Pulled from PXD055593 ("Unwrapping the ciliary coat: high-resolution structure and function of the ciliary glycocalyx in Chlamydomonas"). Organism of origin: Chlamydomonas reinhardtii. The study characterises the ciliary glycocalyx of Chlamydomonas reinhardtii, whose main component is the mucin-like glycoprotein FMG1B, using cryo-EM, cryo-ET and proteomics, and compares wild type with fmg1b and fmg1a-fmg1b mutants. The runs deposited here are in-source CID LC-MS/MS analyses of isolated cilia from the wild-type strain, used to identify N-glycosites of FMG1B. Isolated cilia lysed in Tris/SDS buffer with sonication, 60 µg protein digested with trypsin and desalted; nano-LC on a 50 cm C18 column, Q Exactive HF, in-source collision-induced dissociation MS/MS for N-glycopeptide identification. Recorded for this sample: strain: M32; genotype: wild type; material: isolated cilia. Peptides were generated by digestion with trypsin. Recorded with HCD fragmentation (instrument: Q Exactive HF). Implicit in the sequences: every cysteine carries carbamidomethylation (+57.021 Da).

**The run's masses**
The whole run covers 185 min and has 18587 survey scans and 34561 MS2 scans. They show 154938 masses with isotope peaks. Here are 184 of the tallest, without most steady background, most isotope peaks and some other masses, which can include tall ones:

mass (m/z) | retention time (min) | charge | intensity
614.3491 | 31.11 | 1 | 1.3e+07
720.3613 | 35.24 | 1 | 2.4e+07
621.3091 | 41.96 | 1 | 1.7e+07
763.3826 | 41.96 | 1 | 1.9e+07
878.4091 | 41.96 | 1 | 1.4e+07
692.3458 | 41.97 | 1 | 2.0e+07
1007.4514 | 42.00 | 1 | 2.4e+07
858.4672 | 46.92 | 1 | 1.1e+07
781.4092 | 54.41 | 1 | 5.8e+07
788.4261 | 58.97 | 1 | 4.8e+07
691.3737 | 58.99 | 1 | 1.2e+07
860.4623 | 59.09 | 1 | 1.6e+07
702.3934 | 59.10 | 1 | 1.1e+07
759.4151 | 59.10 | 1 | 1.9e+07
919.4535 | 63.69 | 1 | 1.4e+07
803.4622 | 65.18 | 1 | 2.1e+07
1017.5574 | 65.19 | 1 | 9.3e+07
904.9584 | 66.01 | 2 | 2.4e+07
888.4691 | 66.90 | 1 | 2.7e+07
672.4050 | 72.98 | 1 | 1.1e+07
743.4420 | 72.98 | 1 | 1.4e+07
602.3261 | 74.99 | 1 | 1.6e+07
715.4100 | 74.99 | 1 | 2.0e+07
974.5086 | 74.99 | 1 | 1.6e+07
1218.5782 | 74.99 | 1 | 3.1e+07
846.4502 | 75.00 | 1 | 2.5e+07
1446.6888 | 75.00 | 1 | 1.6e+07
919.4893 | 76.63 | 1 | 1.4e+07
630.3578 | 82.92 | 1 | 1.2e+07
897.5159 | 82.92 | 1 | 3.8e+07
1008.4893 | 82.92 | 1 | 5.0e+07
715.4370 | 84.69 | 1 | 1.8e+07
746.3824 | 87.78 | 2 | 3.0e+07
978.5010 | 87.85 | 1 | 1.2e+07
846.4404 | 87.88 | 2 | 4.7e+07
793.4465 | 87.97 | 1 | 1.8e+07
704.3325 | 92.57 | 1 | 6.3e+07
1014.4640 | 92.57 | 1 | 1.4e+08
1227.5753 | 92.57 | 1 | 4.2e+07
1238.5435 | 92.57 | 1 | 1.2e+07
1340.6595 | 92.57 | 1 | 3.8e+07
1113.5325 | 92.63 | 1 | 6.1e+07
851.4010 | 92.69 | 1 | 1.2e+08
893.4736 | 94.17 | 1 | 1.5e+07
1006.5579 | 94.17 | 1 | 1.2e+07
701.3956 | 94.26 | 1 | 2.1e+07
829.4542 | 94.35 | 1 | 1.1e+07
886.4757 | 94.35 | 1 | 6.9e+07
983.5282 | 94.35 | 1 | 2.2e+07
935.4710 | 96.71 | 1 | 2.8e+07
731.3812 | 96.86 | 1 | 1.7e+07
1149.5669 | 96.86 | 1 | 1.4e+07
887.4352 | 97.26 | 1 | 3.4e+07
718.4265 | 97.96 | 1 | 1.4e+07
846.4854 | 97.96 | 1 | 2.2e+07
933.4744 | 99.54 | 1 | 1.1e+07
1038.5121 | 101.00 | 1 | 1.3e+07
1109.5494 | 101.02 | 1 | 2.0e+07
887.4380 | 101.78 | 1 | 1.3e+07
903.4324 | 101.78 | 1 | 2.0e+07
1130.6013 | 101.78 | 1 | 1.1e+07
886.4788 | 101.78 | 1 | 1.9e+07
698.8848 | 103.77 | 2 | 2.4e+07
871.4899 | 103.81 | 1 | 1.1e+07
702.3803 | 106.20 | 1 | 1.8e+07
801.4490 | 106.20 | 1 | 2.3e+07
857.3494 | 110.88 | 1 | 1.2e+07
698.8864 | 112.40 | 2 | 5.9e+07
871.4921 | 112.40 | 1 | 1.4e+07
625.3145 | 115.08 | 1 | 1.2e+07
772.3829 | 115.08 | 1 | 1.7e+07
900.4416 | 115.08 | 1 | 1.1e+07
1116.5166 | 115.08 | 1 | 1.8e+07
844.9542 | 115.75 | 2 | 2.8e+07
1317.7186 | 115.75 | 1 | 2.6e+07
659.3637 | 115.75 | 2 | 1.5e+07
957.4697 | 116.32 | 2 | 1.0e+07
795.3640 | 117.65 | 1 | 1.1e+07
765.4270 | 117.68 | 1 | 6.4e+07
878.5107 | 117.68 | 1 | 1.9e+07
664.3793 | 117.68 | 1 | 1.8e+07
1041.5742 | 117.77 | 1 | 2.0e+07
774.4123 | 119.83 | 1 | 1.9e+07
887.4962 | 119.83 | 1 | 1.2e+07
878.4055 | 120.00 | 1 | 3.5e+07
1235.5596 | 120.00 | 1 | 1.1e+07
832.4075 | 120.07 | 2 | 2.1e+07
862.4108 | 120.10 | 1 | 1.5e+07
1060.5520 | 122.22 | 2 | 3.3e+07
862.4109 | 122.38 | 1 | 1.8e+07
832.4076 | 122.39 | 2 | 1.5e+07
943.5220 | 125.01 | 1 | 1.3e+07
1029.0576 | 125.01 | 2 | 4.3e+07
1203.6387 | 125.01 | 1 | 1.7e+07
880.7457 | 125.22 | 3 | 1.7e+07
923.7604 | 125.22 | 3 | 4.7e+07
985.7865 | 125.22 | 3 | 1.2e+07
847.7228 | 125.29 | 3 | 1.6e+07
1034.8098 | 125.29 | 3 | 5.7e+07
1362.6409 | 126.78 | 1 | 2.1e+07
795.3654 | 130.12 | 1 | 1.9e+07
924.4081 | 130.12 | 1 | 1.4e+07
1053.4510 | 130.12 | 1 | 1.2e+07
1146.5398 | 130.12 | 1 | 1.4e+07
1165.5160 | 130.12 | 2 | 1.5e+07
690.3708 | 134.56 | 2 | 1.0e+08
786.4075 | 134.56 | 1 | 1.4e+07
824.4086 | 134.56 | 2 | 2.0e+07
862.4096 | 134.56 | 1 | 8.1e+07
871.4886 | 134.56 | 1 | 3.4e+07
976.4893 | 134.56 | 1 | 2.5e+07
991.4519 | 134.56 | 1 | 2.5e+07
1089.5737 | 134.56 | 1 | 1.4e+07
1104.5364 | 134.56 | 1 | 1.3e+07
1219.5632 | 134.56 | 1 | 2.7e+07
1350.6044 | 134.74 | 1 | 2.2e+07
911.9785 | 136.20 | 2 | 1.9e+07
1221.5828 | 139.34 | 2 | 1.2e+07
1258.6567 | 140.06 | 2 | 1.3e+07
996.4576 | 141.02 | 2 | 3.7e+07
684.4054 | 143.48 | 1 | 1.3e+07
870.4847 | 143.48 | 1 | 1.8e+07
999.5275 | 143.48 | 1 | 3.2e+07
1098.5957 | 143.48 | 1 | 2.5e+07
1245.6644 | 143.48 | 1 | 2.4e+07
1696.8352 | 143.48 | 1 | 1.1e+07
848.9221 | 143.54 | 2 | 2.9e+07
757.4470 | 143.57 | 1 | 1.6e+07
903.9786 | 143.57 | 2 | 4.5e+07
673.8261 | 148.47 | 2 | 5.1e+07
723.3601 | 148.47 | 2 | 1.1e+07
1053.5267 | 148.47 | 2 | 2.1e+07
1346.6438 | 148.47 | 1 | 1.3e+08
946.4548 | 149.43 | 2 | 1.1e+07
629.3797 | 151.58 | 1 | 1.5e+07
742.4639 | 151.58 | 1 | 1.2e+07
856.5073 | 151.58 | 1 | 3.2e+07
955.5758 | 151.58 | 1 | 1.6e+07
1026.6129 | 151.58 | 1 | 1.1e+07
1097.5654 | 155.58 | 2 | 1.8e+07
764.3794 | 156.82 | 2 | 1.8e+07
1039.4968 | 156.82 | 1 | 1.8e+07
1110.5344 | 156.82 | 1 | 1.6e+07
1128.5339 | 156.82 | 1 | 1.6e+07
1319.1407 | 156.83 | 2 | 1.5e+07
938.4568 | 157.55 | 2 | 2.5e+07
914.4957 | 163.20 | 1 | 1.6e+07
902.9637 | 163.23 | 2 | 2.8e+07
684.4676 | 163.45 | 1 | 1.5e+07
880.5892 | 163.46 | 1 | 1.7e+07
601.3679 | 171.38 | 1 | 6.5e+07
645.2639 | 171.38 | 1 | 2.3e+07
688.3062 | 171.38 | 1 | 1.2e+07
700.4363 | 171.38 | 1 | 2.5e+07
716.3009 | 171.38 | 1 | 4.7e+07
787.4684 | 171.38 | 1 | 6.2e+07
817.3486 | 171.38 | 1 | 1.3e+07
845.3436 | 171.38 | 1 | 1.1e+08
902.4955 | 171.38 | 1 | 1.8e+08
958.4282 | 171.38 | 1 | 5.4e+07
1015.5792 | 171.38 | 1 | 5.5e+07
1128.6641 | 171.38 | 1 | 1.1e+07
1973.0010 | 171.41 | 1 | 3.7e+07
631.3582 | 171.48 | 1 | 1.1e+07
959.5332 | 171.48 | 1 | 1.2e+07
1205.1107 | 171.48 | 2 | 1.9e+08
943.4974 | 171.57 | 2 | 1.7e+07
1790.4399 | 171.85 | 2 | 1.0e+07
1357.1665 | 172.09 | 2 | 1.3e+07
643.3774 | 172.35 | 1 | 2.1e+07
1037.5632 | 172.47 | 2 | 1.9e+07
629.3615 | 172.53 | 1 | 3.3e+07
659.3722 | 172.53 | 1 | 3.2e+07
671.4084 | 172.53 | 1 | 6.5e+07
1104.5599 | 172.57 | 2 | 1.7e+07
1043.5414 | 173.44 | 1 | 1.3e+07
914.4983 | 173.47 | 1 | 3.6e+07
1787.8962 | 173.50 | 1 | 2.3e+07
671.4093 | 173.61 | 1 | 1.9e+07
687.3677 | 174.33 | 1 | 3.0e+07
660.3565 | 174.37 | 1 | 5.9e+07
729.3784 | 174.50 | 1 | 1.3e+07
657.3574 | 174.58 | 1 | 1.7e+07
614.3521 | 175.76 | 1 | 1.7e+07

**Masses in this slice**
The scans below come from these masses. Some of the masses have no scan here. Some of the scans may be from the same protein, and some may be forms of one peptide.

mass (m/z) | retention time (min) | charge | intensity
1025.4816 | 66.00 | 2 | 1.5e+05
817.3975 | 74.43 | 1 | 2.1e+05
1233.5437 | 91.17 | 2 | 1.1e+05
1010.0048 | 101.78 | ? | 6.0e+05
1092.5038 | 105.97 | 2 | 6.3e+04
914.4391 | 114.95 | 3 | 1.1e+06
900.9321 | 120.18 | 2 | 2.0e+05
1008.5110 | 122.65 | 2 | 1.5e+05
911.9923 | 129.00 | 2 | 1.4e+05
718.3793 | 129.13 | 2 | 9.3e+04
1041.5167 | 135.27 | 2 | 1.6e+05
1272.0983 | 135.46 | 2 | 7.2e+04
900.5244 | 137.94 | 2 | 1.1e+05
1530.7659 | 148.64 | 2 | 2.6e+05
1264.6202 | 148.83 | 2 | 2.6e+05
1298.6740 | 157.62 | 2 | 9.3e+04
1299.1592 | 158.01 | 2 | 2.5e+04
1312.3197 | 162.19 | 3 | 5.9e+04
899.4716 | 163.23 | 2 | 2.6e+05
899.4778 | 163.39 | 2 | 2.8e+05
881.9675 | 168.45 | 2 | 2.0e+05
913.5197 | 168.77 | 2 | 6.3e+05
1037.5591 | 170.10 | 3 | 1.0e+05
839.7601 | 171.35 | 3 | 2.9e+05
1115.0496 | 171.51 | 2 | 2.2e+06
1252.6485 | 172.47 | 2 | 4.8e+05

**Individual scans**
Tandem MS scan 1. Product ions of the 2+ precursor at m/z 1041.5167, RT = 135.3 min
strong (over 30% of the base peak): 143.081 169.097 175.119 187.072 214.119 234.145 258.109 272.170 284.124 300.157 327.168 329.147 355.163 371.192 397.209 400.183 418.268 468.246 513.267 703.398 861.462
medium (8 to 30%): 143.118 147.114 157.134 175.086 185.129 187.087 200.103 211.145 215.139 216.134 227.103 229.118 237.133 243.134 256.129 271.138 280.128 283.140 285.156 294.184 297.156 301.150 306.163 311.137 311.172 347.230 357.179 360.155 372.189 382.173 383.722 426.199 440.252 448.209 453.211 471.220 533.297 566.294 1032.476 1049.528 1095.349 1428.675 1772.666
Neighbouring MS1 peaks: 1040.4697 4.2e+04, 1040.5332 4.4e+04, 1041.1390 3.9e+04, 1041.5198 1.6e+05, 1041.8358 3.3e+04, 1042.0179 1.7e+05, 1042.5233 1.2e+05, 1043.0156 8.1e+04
Proposed peptide: AAAGELAASGSFGMGTGLDALSK
Assignment confidence: 99%
Source protein: PF6 protein (CHLRE_10g434400v5, Q9ATK5)
Peaks accounted for:
143.08: b2
147.11: y1
200.10: int AAG
214.12: b3
216.13: y2-H2O
234.15: y2
258.11: int AGE
271.14: b4
300.16: int GEL
329.15: int AAGE
347.23: y3
357.18: int GLDA
371.19: int AGEL
372.19: a5
382.17: b5-H2O
400.18: b5
418.27: y4
513.27: b6
533.30: y5
566.29: b7-H2O
703.40: y7
861.46: y9
1049.53: y11

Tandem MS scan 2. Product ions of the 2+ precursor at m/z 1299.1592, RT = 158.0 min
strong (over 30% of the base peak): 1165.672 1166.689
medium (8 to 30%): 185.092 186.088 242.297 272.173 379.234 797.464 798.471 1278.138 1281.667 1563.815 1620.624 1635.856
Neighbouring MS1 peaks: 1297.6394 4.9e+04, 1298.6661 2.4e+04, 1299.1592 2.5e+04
Proposed peptide: M(+15.99)TTDGQVLVAPADDPSLAPPLAPFR with an M+2 precursor
Assignment confidence: 35%
Other possibilities: M(+15.99)TTDGQ(+0.98)VLVAPADDPSLAPPLAPFR with an M+1 precursor [25%]
Deamidation and a 13C precursor both add about 1 Da.
Source protein: PF6 protein (CHLRE_10g434400v5, Q9ATK5), if the peptide is right
Fragments explained for the first candidate:
185.09: b2-CH4SO
379.23: int LAPP
797.46: y7
798.47: y7 M+1
1165.67: y11
1563.82: y15

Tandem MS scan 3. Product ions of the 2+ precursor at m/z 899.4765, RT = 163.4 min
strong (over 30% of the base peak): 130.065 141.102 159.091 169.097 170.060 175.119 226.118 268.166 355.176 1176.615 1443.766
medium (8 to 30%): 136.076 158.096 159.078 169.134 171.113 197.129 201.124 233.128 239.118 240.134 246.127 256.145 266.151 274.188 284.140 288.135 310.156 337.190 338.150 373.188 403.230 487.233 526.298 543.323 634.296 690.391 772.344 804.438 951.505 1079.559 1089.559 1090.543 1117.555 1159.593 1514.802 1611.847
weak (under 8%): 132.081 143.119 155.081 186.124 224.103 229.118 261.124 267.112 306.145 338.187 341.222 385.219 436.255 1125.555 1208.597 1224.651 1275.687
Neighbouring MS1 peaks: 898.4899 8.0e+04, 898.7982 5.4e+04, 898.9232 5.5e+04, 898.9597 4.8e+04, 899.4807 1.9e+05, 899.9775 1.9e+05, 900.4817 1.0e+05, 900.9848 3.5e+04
Proposed peptide: WPAPAVPQFNFPVATR
Assignment confidence: 99%
Source protein: Uncharacterized protein (CHLRE_03g176600v5, A0A2K3DXH3)
Peaks accounted for:
159.09: imm W
175.12: y1
240.13: int APA
256.15: a2
266.15: int PAP
268.17: int PAV
284.14: b2
355.18: b3
373.19: int PQF
436.26: int PAPAV
526.30: y5-NH3
543.32: y5
634.30: int PQFNF
690.39: y6
804.44: y7
951.51: y8
1079.56: y9
1090.54: b10-H2O
1159.59: y10-NH3
1176.62: y10
1275.69: y11
1443.77: y13
1514.80: y14
1611.85: y15

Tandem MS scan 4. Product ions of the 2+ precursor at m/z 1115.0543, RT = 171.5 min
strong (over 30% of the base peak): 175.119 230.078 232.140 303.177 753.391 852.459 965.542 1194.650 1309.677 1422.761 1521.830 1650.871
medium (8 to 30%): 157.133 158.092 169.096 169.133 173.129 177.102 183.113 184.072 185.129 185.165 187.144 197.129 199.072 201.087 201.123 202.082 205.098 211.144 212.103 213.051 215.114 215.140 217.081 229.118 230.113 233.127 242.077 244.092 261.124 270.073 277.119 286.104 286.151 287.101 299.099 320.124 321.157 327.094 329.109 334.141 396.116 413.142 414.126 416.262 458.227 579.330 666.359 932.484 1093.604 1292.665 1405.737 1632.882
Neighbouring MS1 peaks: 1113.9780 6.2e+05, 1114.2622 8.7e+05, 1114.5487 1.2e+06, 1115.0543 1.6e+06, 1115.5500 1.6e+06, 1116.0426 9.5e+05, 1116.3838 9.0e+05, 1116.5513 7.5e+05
Proposed peptide: NDGSGFEVLDTQLVSSYLAGR with an M+1 precursor
Assignment confidence: 99%
Source protein: PF6 protein (CHLRE_10g434400v5, Q9ATK5)
Peaks accounted for:
157.13: int LA-CO
158.09: y1-NH3
175.12: y1
177.10: int GF-CO
185.13: int LA
199.07: int DT-H2O
201.12: int EV-CO
202.08: a2
205.10: int GF
212.10: int TQ-H2O
213.05: b2-NH3
215.11: y2-NH3
217.08: int DT
229.12: int EV
230.08: b2
230.11: int TQ
232.14: y2
270.07: b3-NH3
277.12: int FE
286.15: y3-NH3
287.10: b3
303.18: y3
334.14: int GFE
413.14: b5-H2O
414.13: b5-NH3
416.26: y4
458.23: int LDTQ
579.33: y5
666.36: y6
753.39: y7
852.46: y8
965.54: y9
1093.60: y10
1194.65: y11
1309.68: y12
1405.74: y13-NH3
1422.76: y13
1521.83: y14
1650.87: y15

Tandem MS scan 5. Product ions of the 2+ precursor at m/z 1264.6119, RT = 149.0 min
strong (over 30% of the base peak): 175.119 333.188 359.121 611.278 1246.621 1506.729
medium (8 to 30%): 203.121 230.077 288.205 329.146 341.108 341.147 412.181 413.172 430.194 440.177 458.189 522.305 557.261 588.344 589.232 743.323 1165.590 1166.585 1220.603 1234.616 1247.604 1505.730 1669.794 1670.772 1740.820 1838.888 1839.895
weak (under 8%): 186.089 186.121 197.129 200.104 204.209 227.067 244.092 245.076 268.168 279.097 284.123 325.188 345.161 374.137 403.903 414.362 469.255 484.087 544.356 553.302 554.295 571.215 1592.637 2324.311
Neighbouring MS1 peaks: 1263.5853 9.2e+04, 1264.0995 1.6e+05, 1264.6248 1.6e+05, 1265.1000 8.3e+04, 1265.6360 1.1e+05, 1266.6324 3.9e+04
Proposed peptide: EDNVMVVAYPAGDVLVQ(+0.98)DYDGTR with an M+1 precursor
Assignment confidence: 75%
Other possibilities: EDNVMVVAYPAGDVLVQDYDGTR with an M+2 precursor [15%]
Deamidation and a 13C precursor both add about 1 Da.
Source protein: PF6 protein (CHLRE_10g434400v5, Q9ATK5)
Fragments explained for the first candidate:
175.12: y1
227.07: b2-H2O
230.08: int DN
244.09: int AGD
245.08: b2
279.10: int DY
329.15: int DNV
333.19: y3
341.11: b3-H2O
341.15: int PAGD
345.16: int NVM
359.12: b3
430.19: a4
440.18: b4-H2O
458.19: b4
553.30: int PAGDVL
571.22: b5-H2O
589.23: b5
611.28: y5
1166.59: y10
1506.73: y14
1669.79: y15
1740.82: y16
1839.90: y17

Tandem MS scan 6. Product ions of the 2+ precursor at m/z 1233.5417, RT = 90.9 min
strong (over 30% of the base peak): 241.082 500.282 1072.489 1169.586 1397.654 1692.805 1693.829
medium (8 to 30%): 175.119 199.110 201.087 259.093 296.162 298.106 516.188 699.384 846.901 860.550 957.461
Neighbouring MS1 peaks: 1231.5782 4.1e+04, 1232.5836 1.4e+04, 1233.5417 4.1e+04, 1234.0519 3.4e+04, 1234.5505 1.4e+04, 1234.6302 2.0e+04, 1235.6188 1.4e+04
Proposed peptide: AEEGEEEPPTPLDDEEGAAPVER
Assignment confidence: 90%
Source protein: PF6 protein (CHLRE_10g434400v5, Q9ATK5)
Peaks accounted for:
175.12: y1
201.09: b2
241.08: int EE-H2O
259.09: int EE
296.16: int PPT
500.28: y4
516.19: b5
699.38: y7
846.90: y16++
957.46: y9
1072.49: y10
1397.65: y13
1692.81: y16

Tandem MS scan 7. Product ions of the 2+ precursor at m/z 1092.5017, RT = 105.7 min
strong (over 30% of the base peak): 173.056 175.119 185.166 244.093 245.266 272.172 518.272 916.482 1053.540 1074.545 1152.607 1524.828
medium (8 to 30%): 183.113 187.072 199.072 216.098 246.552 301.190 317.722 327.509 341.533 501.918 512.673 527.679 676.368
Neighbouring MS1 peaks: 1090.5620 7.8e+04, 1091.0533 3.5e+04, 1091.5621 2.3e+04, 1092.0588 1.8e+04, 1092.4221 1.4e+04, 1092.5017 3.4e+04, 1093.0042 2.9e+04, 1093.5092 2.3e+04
Proposed peptide: DGAYYEGEFVHGEIVGQGTR
Assignment confidence: 90%
Source protein: Uncharacterized protein (CHLRE_16g688650v5, A0A2K3CU52)
Peaks accounted for:
173.06: b2
175.12: y1
187.07: int EG
216.10: a3
244.09: b3
518.27: y5
916.48: y9
1053.54: y10
1152.61: y11

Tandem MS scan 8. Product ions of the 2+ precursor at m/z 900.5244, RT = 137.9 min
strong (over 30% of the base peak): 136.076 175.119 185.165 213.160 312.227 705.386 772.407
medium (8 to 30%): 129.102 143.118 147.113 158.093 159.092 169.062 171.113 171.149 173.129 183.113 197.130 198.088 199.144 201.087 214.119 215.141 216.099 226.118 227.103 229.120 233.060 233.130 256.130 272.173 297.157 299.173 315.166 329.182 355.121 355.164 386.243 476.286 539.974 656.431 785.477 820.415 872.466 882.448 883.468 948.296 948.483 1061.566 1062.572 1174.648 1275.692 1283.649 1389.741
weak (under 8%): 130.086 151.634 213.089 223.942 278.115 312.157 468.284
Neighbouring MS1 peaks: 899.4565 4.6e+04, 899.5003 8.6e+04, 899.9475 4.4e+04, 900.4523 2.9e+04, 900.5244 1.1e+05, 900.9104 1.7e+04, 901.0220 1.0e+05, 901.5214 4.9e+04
Proposed peptide: VLVVNTLLQDGATTTVR
Assignment confidence: 99%
Source protein: Uncharacterized protein (CHLRE_16g688650v5, A0A2K3CU52)
Peaks accounted for:
158.09: y1-NH3
171.15: int VV-CO
175.12: y1
185.17: a2
197.13: int TL-H2O
198.09: int NT-H2O
199.14: int VV
213.16: b2
214.12: int VN
215.14: int TL
216.10: int NT
297.16: int VNT-H2O
312.23: b3
315.17: int VNT
329.18: int NTL
476.29: y4
705.39: y7
820.42: y8
948.48: y9
1061.57: y10
1062.57: y10 M+1
1174.65: y11
1275.69: y12
1389.74: y13

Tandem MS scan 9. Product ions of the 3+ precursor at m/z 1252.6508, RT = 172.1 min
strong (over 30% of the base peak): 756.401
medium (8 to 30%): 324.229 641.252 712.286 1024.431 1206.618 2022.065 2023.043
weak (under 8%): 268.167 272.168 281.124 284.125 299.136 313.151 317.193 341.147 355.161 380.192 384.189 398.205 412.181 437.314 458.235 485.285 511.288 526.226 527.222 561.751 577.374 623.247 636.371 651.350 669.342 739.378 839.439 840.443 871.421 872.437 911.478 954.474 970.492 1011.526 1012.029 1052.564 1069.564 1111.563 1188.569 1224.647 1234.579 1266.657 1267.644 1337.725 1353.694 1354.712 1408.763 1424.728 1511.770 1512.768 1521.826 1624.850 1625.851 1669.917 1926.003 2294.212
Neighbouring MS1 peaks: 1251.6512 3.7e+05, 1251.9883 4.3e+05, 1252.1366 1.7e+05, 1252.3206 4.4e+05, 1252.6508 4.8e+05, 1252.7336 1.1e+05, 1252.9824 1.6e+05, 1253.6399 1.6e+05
Proposed peptide: APGEGANDPSGAPLLLGTLPGGSVLSAFHVVDPAAAEAAR with an M+3 precursor
Assignment confidence: 90%
Source protein: PF6 protein (CHLRE_10g434400v5, Q9ATK5)
Peaks accounted for:
268.17: int LPG
284.13: int PGE
299.14: int PGGS
313.15: int PSGA
317.19: y3
324.23: int PLL
341.15: int PGEG
355.16: b4
384.19: a5
398.21: int PGGSV
412.18: b5
437.31: int PLLL
511.29: int PGGSVL
526.23: int PGEGAN
712.29: b8
739.38: y8-NH3
756.40: y8
871.42: y9
954.47: y20-NH3++
970.49: y10
1011.53: y21++
1012.03: y21++ M+1
1024.43: b12
1069.56: y11
1206.62: y12
1234.58: b14
1353.69: y13
1424.73: y14
1511.77: y15
1512.77: y15 M+1
1624.85: y16
1625.85: y16 M+1
2022.07: y21

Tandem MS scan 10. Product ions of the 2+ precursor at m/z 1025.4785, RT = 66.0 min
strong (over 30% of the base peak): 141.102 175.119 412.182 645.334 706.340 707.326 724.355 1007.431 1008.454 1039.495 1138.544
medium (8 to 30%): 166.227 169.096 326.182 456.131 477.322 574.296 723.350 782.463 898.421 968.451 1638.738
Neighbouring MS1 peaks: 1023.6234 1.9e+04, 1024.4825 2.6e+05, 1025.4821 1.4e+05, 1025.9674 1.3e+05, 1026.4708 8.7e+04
Proposed peptide: PAQDGGDEAAVAAHDAGSSPAR
Assignment confidence: 90%
Source protein: PF6 protein (CHLRE_10g434400v5, Q9ATK5)
Peaks accounted for:
141.10: a2
169.10: b2
175.12: y1
326.18: y3-NH3
412.18: b4
574.30: y6
645.33: y7
968.45: y10
1039.50: y11
1138.54: y12
1638.74: y18

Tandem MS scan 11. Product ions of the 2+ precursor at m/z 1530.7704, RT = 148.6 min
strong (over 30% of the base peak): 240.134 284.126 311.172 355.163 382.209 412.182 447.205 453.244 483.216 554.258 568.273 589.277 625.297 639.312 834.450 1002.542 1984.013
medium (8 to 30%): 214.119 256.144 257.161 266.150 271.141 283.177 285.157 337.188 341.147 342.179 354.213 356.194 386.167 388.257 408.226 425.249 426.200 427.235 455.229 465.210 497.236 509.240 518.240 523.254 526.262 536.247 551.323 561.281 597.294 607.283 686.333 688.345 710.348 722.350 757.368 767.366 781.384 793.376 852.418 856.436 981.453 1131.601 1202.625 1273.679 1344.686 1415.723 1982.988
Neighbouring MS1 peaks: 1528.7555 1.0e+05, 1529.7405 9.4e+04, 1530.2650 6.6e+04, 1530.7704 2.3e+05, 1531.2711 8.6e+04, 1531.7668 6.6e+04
Proposed peptide: AAAPAAPADGAAAAPDAAAAAAAAAEPAPWYAAVK with an M+1 precursor
Assignment confidence: 90%
Source protein: PF6 protein (CHLRE_10g434400v5, Q9ATK5)
Peaks accounted for:
214.12: b3
240.13: int AAP
266.15: int PAP
271.14: int GAAA
283.18: a4
284.13: int PAD
285.16: int AAAA
311.17: b4
337.19: int PAAP
341.15: int PADG
354.21: a5
355.16: int APAD
382.21: b5
388.26: y4
408.23: int PAAPA
412.18: int PADGA
425.25: a6
426.20: int PDAAA
447.21: int PWY
453.24: b6
497.24: int PDAAAA
518.24: int APWY
523.25: int PAAPAD
551.32: y5
589.28: int PWYAA
686.33: int PAPWYA
688.35: int PWYAAV
793.38: b10
834.45: y7
1002.54: y9
1131.60: y10
1202.63: y11
1273.68: y12
1344.69: y13
1415.72: y14
1982.99: y21

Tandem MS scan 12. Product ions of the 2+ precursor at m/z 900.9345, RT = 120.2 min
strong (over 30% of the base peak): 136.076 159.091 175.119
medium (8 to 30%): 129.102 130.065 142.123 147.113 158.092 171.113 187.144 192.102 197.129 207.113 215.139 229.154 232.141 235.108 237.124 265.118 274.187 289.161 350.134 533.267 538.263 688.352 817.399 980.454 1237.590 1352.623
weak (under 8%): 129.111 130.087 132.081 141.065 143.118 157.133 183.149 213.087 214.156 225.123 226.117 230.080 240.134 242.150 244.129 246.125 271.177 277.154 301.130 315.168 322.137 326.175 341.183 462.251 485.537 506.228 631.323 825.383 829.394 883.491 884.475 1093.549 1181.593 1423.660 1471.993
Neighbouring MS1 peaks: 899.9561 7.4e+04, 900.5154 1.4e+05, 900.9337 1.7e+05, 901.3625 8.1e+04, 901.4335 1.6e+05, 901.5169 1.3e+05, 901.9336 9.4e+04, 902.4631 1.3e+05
Proposed peptide: LTYADGSLYEGGWVGGR
Assignment confidence: 99%
Source protein: Uncharacterized protein (CHLRE_16g688650v5, A0A2K3CU52)
Peaks accounted for:
136.08: imm Y
158.09: y1-NH3
159.09: imm W
175.12: y1
187.14: a2
197.13: b2-H2O
207.11: int YA-CO
215.14: b2
232.14: y2
235.11: int YA
237.12: int TY-CO
265.12: int TY
277.15: int LY
289.16: y3
301.13: int GGW
350.13: int YAD
538.26: y10-H2O++
631.32: y6
688.35: y7
817.40: y8
980.45: y9
1093.55: y10
1237.59: y12
1352.62: y13
1423.66: y14

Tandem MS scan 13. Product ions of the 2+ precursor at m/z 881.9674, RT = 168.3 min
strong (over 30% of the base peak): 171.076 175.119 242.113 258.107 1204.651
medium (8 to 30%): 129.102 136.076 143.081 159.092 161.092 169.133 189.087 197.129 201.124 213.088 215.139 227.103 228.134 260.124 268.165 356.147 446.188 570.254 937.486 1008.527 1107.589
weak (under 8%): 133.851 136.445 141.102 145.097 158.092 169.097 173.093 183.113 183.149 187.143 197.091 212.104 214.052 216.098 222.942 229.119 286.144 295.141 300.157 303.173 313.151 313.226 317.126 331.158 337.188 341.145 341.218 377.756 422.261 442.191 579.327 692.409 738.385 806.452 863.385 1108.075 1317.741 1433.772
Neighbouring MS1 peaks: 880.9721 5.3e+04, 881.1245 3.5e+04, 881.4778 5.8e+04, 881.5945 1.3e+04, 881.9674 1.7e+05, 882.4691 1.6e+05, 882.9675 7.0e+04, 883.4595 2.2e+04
Proposed peptide: STAADLPVAMNLSAFVR
Assignment confidence: 99%
Source protein: PF6 protein (CHLRE_10g434400v5, Q9ATK5)
Peaks accounted for:
143.08: int AA
145.10: int TA-CO
158.09: y1-NH3
161.09: a2
169.13: int PV-CO
171.08: b2-H2O
173.09: int TA
175.12: y1
183.11: int LS-H2O
189.09: b2
197.13: int PV
201.12: int LS
228.13: int NL
229.12: int DL
242.11: b3-H2O
258.11: int AAD
260.12: b3
268.17: int PVA
300.16: int ADL
313.15: b4-H2O
317.13: int AMN
331.16: b4
446.19: b5
579.33: y5
692.41: y6
806.45: y7
937.49: y8
1008.53: y9
1107.59: y10
1204.65: y11
1317.74: y12

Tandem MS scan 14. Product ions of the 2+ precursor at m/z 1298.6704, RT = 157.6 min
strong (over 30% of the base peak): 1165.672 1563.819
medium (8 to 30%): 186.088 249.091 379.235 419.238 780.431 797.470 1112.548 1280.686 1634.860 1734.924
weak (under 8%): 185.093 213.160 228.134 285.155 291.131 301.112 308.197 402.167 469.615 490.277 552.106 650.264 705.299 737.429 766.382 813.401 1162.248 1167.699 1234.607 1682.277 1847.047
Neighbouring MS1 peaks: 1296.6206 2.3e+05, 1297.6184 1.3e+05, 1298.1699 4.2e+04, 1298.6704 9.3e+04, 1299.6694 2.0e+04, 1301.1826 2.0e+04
Proposed peptide: M(+15.99)TTDGQVLVAPADDPSLAPPLAPFR with an M+1 precursor
Assignment confidence: 90%
Source protein: PF6 protein (CHLRE_10g434400v5, Q9ATK5)
Peaks accounted for:
185.09: b2-CH4SO
186.09: int GQ
213.16: int VL
228.13: int QV
249.09: b2
285.16: int GQV
301.11: int DGQ
308.20: int PPL
379.24: int LAPP
419.24: y3
490.28: y4
780.43: y7-NH3
797.47: y7
1165.67: y11
1280.69: y12
1563.82: y15
1634.86: y16

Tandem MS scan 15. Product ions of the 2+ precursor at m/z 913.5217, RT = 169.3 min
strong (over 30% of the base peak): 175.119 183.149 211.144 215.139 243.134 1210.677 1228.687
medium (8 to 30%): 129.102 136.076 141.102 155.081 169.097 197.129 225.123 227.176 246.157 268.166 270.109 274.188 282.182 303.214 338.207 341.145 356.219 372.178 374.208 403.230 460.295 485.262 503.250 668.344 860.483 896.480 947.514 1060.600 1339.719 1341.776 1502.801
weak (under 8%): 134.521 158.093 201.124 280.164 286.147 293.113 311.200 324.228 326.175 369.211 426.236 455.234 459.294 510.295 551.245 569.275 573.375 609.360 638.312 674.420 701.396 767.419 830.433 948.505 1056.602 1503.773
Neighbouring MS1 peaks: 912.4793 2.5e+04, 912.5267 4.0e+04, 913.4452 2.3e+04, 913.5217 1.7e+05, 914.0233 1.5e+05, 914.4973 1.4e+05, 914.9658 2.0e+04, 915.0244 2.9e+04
Proposed peptide: ELLELPALSGETIATIR
Assignment confidence: 99%
Source protein: PF6 protein (CHLRE_10g434400v5, Q9ATK5)
Peaks accounted for:
141.10: int PA-CO
158.09: y1-NH3
169.10: int PA
175.12: y1
183.15: int LP-CO
201.12: int LS
211.14: int LP
215.14: a2
225.12: b2-H2O
227.18: int LL
243.13: b2
282.18: int LPA
338.21: b3-H2O
356.22: b3
369.21: int PALS
426.24: int PALSG
485.26: b4
573.38: y5
674.42: y6
860.48: y8
947.51: y9
1060.60: y10
1210.68: y12-H2O
1228.69: y12
1341.78: y13

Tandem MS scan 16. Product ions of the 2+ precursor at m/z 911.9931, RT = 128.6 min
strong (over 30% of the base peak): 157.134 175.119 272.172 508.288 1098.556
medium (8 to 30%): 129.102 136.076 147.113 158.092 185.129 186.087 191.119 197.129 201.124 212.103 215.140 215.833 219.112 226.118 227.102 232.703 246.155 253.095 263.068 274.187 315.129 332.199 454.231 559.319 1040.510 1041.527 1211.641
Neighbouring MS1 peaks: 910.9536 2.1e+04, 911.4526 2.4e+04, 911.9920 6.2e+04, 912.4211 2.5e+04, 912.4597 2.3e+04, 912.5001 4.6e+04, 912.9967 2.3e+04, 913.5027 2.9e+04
Proposed peptide: ALGQELLGPAAAGDIAEAR
Assignment confidence: 90%
Source protein: Heterokaryon incompatibility domain-containing protein (CHLRE_05g245700v5, A0A2K3DS63)
Peaks accounted for:
157.13: a2
158.09: y1-NH3
175.12: y1
185.13: b2
186.09: int GQ
226.12: int GPA
246.16: y2
315.13: int GQE
559.32: y5
1041.53: y11
1098.56: y12
1211.64: y13

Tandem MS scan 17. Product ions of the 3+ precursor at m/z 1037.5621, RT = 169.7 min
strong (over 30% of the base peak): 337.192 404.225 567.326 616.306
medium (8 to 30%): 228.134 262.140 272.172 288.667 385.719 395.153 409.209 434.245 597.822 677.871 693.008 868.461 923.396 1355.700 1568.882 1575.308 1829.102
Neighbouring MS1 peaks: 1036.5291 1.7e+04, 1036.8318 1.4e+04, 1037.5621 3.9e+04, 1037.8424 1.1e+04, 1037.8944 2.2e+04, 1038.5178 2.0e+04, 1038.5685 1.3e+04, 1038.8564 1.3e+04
Proposed peptide: RPQPPPPPPFTLELPAIGSATLTDPDTGAR with an M+1 precursor
Assignment confidence: 60%
Source protein: PF6 protein (CHLRE_10g434400v5, Q9ATK5), if the peptide is right
Peaks accounted for:
288.67: b5++
337.19: b6++
385.72: b7++
404.23: y4
434.25: b8++
597.82: b11-H2O++
616.31: y6
1355.70: y27-H2O++

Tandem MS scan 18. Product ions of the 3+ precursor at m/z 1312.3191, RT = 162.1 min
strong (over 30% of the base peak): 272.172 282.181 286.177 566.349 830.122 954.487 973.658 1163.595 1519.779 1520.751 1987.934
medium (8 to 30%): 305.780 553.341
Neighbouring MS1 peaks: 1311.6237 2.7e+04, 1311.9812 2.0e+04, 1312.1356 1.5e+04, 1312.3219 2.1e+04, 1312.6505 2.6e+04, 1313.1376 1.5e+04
Proposed peptide: SVVLPAVPVSM(+15.99)NYTNEDIPFSHPSATPLTSCYGLPR with an M+2 precursor
Assignment confidence: 45%
Other possibilities: SVVLPAVPVSM(+15.99)NYTN(+0.98)EDIPFSHPSATPLTSCYGLPR with an M+1 precursor [5%]; SVVLPAVPVSM(+15.99)N(+0.98)YTNEDIPFSHPSATPLTSCYGLPR with an M+1 precursor [5%]
Deamidation and a 13C precursor both add about 1 Da.
Source protein: Uncharacterized protein (CHLRE_03g176600v5, A0A2K3DXH3), if the peptide is right
Fragments explained for the first candidate:
272.17: y2
282.18: int LPA
286.18: b3
1163.60: y10
1519.78: y14
1987.93: y18

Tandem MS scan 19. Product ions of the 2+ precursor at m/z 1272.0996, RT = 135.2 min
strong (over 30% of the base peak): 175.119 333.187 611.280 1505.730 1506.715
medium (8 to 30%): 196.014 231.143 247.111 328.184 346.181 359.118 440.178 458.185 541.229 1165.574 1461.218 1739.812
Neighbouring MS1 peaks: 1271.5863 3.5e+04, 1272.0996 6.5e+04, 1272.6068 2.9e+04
Proposed peptide: EDNVM(+15.99)VVAYPAGDVLVQDYDGTR with an M+1 precursor
Assignment confidence: 90%
Source protein: PF6 protein (CHLRE_10g434400v5, Q9ATK5)
Peaks accounted for:
175.12: y1
247.11: int VM(+15.99)
328.18: int DVL
333.19: y3
346.18: int VM(+15.99)V
359.12: b3
440.18: b4-H2O
458.19: b4
611.28: y5
1165.57: y10
1505.73: y14
1739.81: y16

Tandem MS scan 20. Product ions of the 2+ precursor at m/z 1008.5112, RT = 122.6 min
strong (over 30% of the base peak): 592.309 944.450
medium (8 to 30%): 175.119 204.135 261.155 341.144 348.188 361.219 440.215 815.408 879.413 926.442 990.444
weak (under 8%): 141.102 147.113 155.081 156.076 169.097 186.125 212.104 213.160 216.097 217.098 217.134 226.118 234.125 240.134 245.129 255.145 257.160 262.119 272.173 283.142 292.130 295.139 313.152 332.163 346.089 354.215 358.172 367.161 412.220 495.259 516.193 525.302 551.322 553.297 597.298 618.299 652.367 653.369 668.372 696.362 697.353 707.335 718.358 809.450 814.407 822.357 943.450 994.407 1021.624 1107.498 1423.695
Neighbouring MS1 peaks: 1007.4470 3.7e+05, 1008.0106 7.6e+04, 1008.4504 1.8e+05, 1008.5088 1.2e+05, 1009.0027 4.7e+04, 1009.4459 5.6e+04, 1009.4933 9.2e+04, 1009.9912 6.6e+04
Proposed peptide: KGAPGGEVLVLGDDDPFSGGK with an M+1 precursor
Assignment confidence: 99%
Source protein: Uncharacterized protein (CHLRE_05g241900v5, A0A2K3DSJ4)
Peaks accounted for:
147.11: y1
169.10: b2-NH3
186.13: b2
204.14: y2
212.10: int PGG
226.12: int GAP
240.13: b3-NH3
257.16: b3
261.16: y3
283.14: int GAPG
292.13: int FSG
332.16: int PFS
341.14: int PGGE
346.09: int DDD
348.19: y4
354.22: b4
440.22: int PGGEV
495.26: y5
553.30: int PGGEVL
592.31: y6
597.30: b7
668.37: a8
696.36: b8
707.34: y7
809.45: b9
822.36: y8
926.44: b20-NH3++
994.41: y10
1021.62: b11
1107.50: y11
1423.70: b15

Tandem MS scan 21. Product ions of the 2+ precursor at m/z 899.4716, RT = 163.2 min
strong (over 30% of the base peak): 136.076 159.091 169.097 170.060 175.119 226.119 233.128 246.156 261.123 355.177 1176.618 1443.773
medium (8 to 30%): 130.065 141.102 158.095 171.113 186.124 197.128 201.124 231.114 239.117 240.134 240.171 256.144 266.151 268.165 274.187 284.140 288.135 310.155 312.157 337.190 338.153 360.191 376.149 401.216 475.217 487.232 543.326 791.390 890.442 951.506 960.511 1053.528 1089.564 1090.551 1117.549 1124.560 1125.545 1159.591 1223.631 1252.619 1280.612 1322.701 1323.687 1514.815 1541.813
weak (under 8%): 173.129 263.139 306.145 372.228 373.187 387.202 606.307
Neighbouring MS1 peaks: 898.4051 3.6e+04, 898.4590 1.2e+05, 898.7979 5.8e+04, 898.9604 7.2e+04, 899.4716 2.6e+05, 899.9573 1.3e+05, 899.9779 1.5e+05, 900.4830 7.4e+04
Same precursor as scan 3 and at about the same time. The peaks in common include scan 3's b2, b3, y1, y5, y8, y10, y13 and y14.
Proposed peptide: WPAPAVPQFNFPVATR
Assignment confidence: 90%
Source protein: Uncharacterized protein (CHLRE_03g176600v5, A0A2K3DXH3)
Peaks accounted for:
158.10: y1-NH3
159.09: imm W
175.12: y1
240.13: int APA
256.14: a2
266.15: int PAP
268.17: int PAV
284.14: b2
337.19: int PAPA
355.18: b3
373.19: int PQF
487.23: int PQFN
543.33: y5
951.51: y8
1090.55: b10-H2O
1159.59: y10-NH3
1176.62: y10
1443.77: y13
1514.82: y14
Another precursor seems to contribute: VDPYVVAYVTSLEDAR [z=2] - y2 246.16, b3 312.16, b4 475.22, y7 791.39, y9 1053.53, y10 1124.56, y11 1223.63, y12 1322.70

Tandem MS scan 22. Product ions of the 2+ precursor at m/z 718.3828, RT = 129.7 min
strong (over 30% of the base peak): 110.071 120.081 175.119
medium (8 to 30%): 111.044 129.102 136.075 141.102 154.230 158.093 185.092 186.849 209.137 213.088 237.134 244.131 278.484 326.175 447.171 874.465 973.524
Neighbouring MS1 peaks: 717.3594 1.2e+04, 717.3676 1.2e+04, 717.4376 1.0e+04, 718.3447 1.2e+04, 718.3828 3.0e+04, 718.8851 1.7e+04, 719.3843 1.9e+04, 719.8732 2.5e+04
Proposed peptide: DPLHVSDIVSPTR
Assignment confidence: 80%
Source protein: Uncharacterized protein (CHLRE_03g176600v5, A0A2K3DXH3), if the peptide is right
Peaks accounted for:
110.07: imm H
158.09: y1-NH3
175.12: y1
185.09: a2
213.09: b2
237.13: int HV
326.18: b3
874.47: y8
973.52: y9

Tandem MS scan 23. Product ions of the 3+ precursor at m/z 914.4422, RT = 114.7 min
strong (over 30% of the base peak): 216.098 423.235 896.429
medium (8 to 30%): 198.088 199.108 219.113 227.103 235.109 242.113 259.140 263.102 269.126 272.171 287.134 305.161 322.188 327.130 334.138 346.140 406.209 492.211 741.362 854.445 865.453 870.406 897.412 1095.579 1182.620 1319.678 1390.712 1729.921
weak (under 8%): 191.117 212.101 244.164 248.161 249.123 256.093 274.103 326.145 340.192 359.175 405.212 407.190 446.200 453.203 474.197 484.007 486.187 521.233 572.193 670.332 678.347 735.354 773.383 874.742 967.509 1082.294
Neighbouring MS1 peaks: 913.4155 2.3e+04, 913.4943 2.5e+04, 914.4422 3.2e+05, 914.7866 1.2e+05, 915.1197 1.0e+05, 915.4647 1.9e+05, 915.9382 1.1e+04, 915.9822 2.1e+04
Proposed peptide: TGGAAGTDFAYPELAHSQILAQHTER
Assignment confidence: 90%
Source protein: PF6 protein (CHLRE_10g434400v5, Q9ATK5)
Peaks accounted for:
198.09: b3-H2O
216.10: b3
256.09: int GTD-H2O
259.14: a4
269.13: b4-H2O
274.10: int GTD
287.13: b4
322.19: int LAH
334.14: int DFA
405.21: y3
670.33: y5
741.36: y6
854.45: y7
865.45: y15++
1095.58: y9
1182.62: y10
1319.68: y11
1390.71: y12

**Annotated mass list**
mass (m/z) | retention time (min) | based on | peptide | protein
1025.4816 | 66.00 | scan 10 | PAQDGGDEAAVAAHDAGSSPAR | PF6 protein (Q9ATK5)
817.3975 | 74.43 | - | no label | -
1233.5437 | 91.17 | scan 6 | AEEGEEEPPTPLDDEEGAAPVER | PF6 protein (Q9ATK5)
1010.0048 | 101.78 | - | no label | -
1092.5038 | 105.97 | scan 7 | DGAYYEGEFVHGEIVGQGTR | Uncharacterized protein (A0A2K3CU52)
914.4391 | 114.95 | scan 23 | TGGAAGTDFAYPELAHSQILAQHTER | PF6 protein (Q9ATK5)
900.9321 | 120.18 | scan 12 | LTYADGSLYEGGWVGGR | Uncharacterized protein (A0A2K3CU52)
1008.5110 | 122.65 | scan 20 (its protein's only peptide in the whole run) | KGAPGGEVLVLGDDDPFSGGK with an M+1 precursor | Uncharacterized protein (A0A2K3DSJ4) (rests on one peptide)
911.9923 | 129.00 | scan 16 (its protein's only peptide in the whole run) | ALGQELLGPAAAGDIAEAR | Heterokaryon incompatibility domain-containing protein (A0A2K3DS63) (rests on one peptide)
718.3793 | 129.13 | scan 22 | DPLHVSDIVSPTR (uncertain) | Uncharacterized protein (A0A2K3DXH3), if the peptide is right
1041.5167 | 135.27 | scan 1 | AAAGELAASGSFGMGTGLDALSK | PF6 protein (Q9ATK5)
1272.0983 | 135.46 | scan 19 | EDNVM(+15.99)VVAYPAGDVLVQDYDGTR with an M+1 precursor | PF6 protein (Q9ATK5)
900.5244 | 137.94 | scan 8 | VLVVNTLLQDGATTTVR | Uncharacterized protein (A0A2K3CU52)
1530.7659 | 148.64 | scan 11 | AAAPAAPADGAAAAPDAAAAAAAAAEPAPWYAAVK with an M+1 precursor | PF6 protein (Q9ATK5)
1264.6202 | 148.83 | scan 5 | EDNVMVVAYPAGDVLVQ(+0.98)DYDGTR with an M+1 precursor (uncertain) | PF6 protein (Q9ATK5)
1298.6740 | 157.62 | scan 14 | M(+15.99)TTDGQVLVAPADDPSLAPPLAPFR with an M+1 precursor | PF6 protein (Q9ATK5)
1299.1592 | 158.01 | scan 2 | M(+15.99)TTDGQVLVAPADDPSLAPPLAPFR with an M+2 precursor (only a guess) | PF6 protein (Q9ATK5), if the peptide is right
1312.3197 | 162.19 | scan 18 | SVVLPAVPVSM(+15.99)NYTNEDIPFSHPSATPLTSCYGLPR with an M+2 precursor (only a guess) | Uncharacterized protein (A0A2K3DXH3), if the peptide is right
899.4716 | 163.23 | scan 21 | WPAPAVPQFNFPVATR | Uncharacterized protein (A0A2K3DXH3)
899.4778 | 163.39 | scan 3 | WPAPAVPQFNFPVATR | Uncharacterized protein (A0A2K3DXH3)
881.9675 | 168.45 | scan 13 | STAADLPVAMNLSAFVR | PF6 protein (Q9ATK5)
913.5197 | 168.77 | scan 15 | ELLELPALSGETIATIR | PF6 protein (Q9ATK5)
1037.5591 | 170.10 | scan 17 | RPQPPPPPPFTLELPAIGSATLTDPDTGAR with an M+1 precursor (uncertain) | PF6 protein (Q9ATK5), if the peptide is right
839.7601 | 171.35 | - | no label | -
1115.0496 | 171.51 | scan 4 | NDGSGFEVLDTQLVSSYLAGR with an M+1 precursor | PF6 protein (Q9ATK5)
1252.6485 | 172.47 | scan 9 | APGEGANDPSGAPLLLGTLPGGSVLSAFHVVDPAAAEAAR with an M+3 precursor | PF6 protein (Q9ATK5)

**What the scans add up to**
- Scans 1, 4, 5, 6, 9, 10, 11, 13, 14, 15, 19 and 23: 11 peptides of PF6 protein (CHLRE_10g434400v5, Q9ATK5). These scans cover residues 188-210, 287-321, 704-726, 821-837, 945-984, 1085-1109, 1300-1322, 1629-1649, 1779-1795, 2002-2027 and 2193-2214 of its 2301 residues. Scans 2 and 17 may belong here too.
- Scans 7, 8 and 12: 3 peptides of Uncharacterized protein (CHLRE_16g688650v5, A0A2K3CU52). These scans cover residues 71-90, 159-175 and 359-375 of its 470 residues.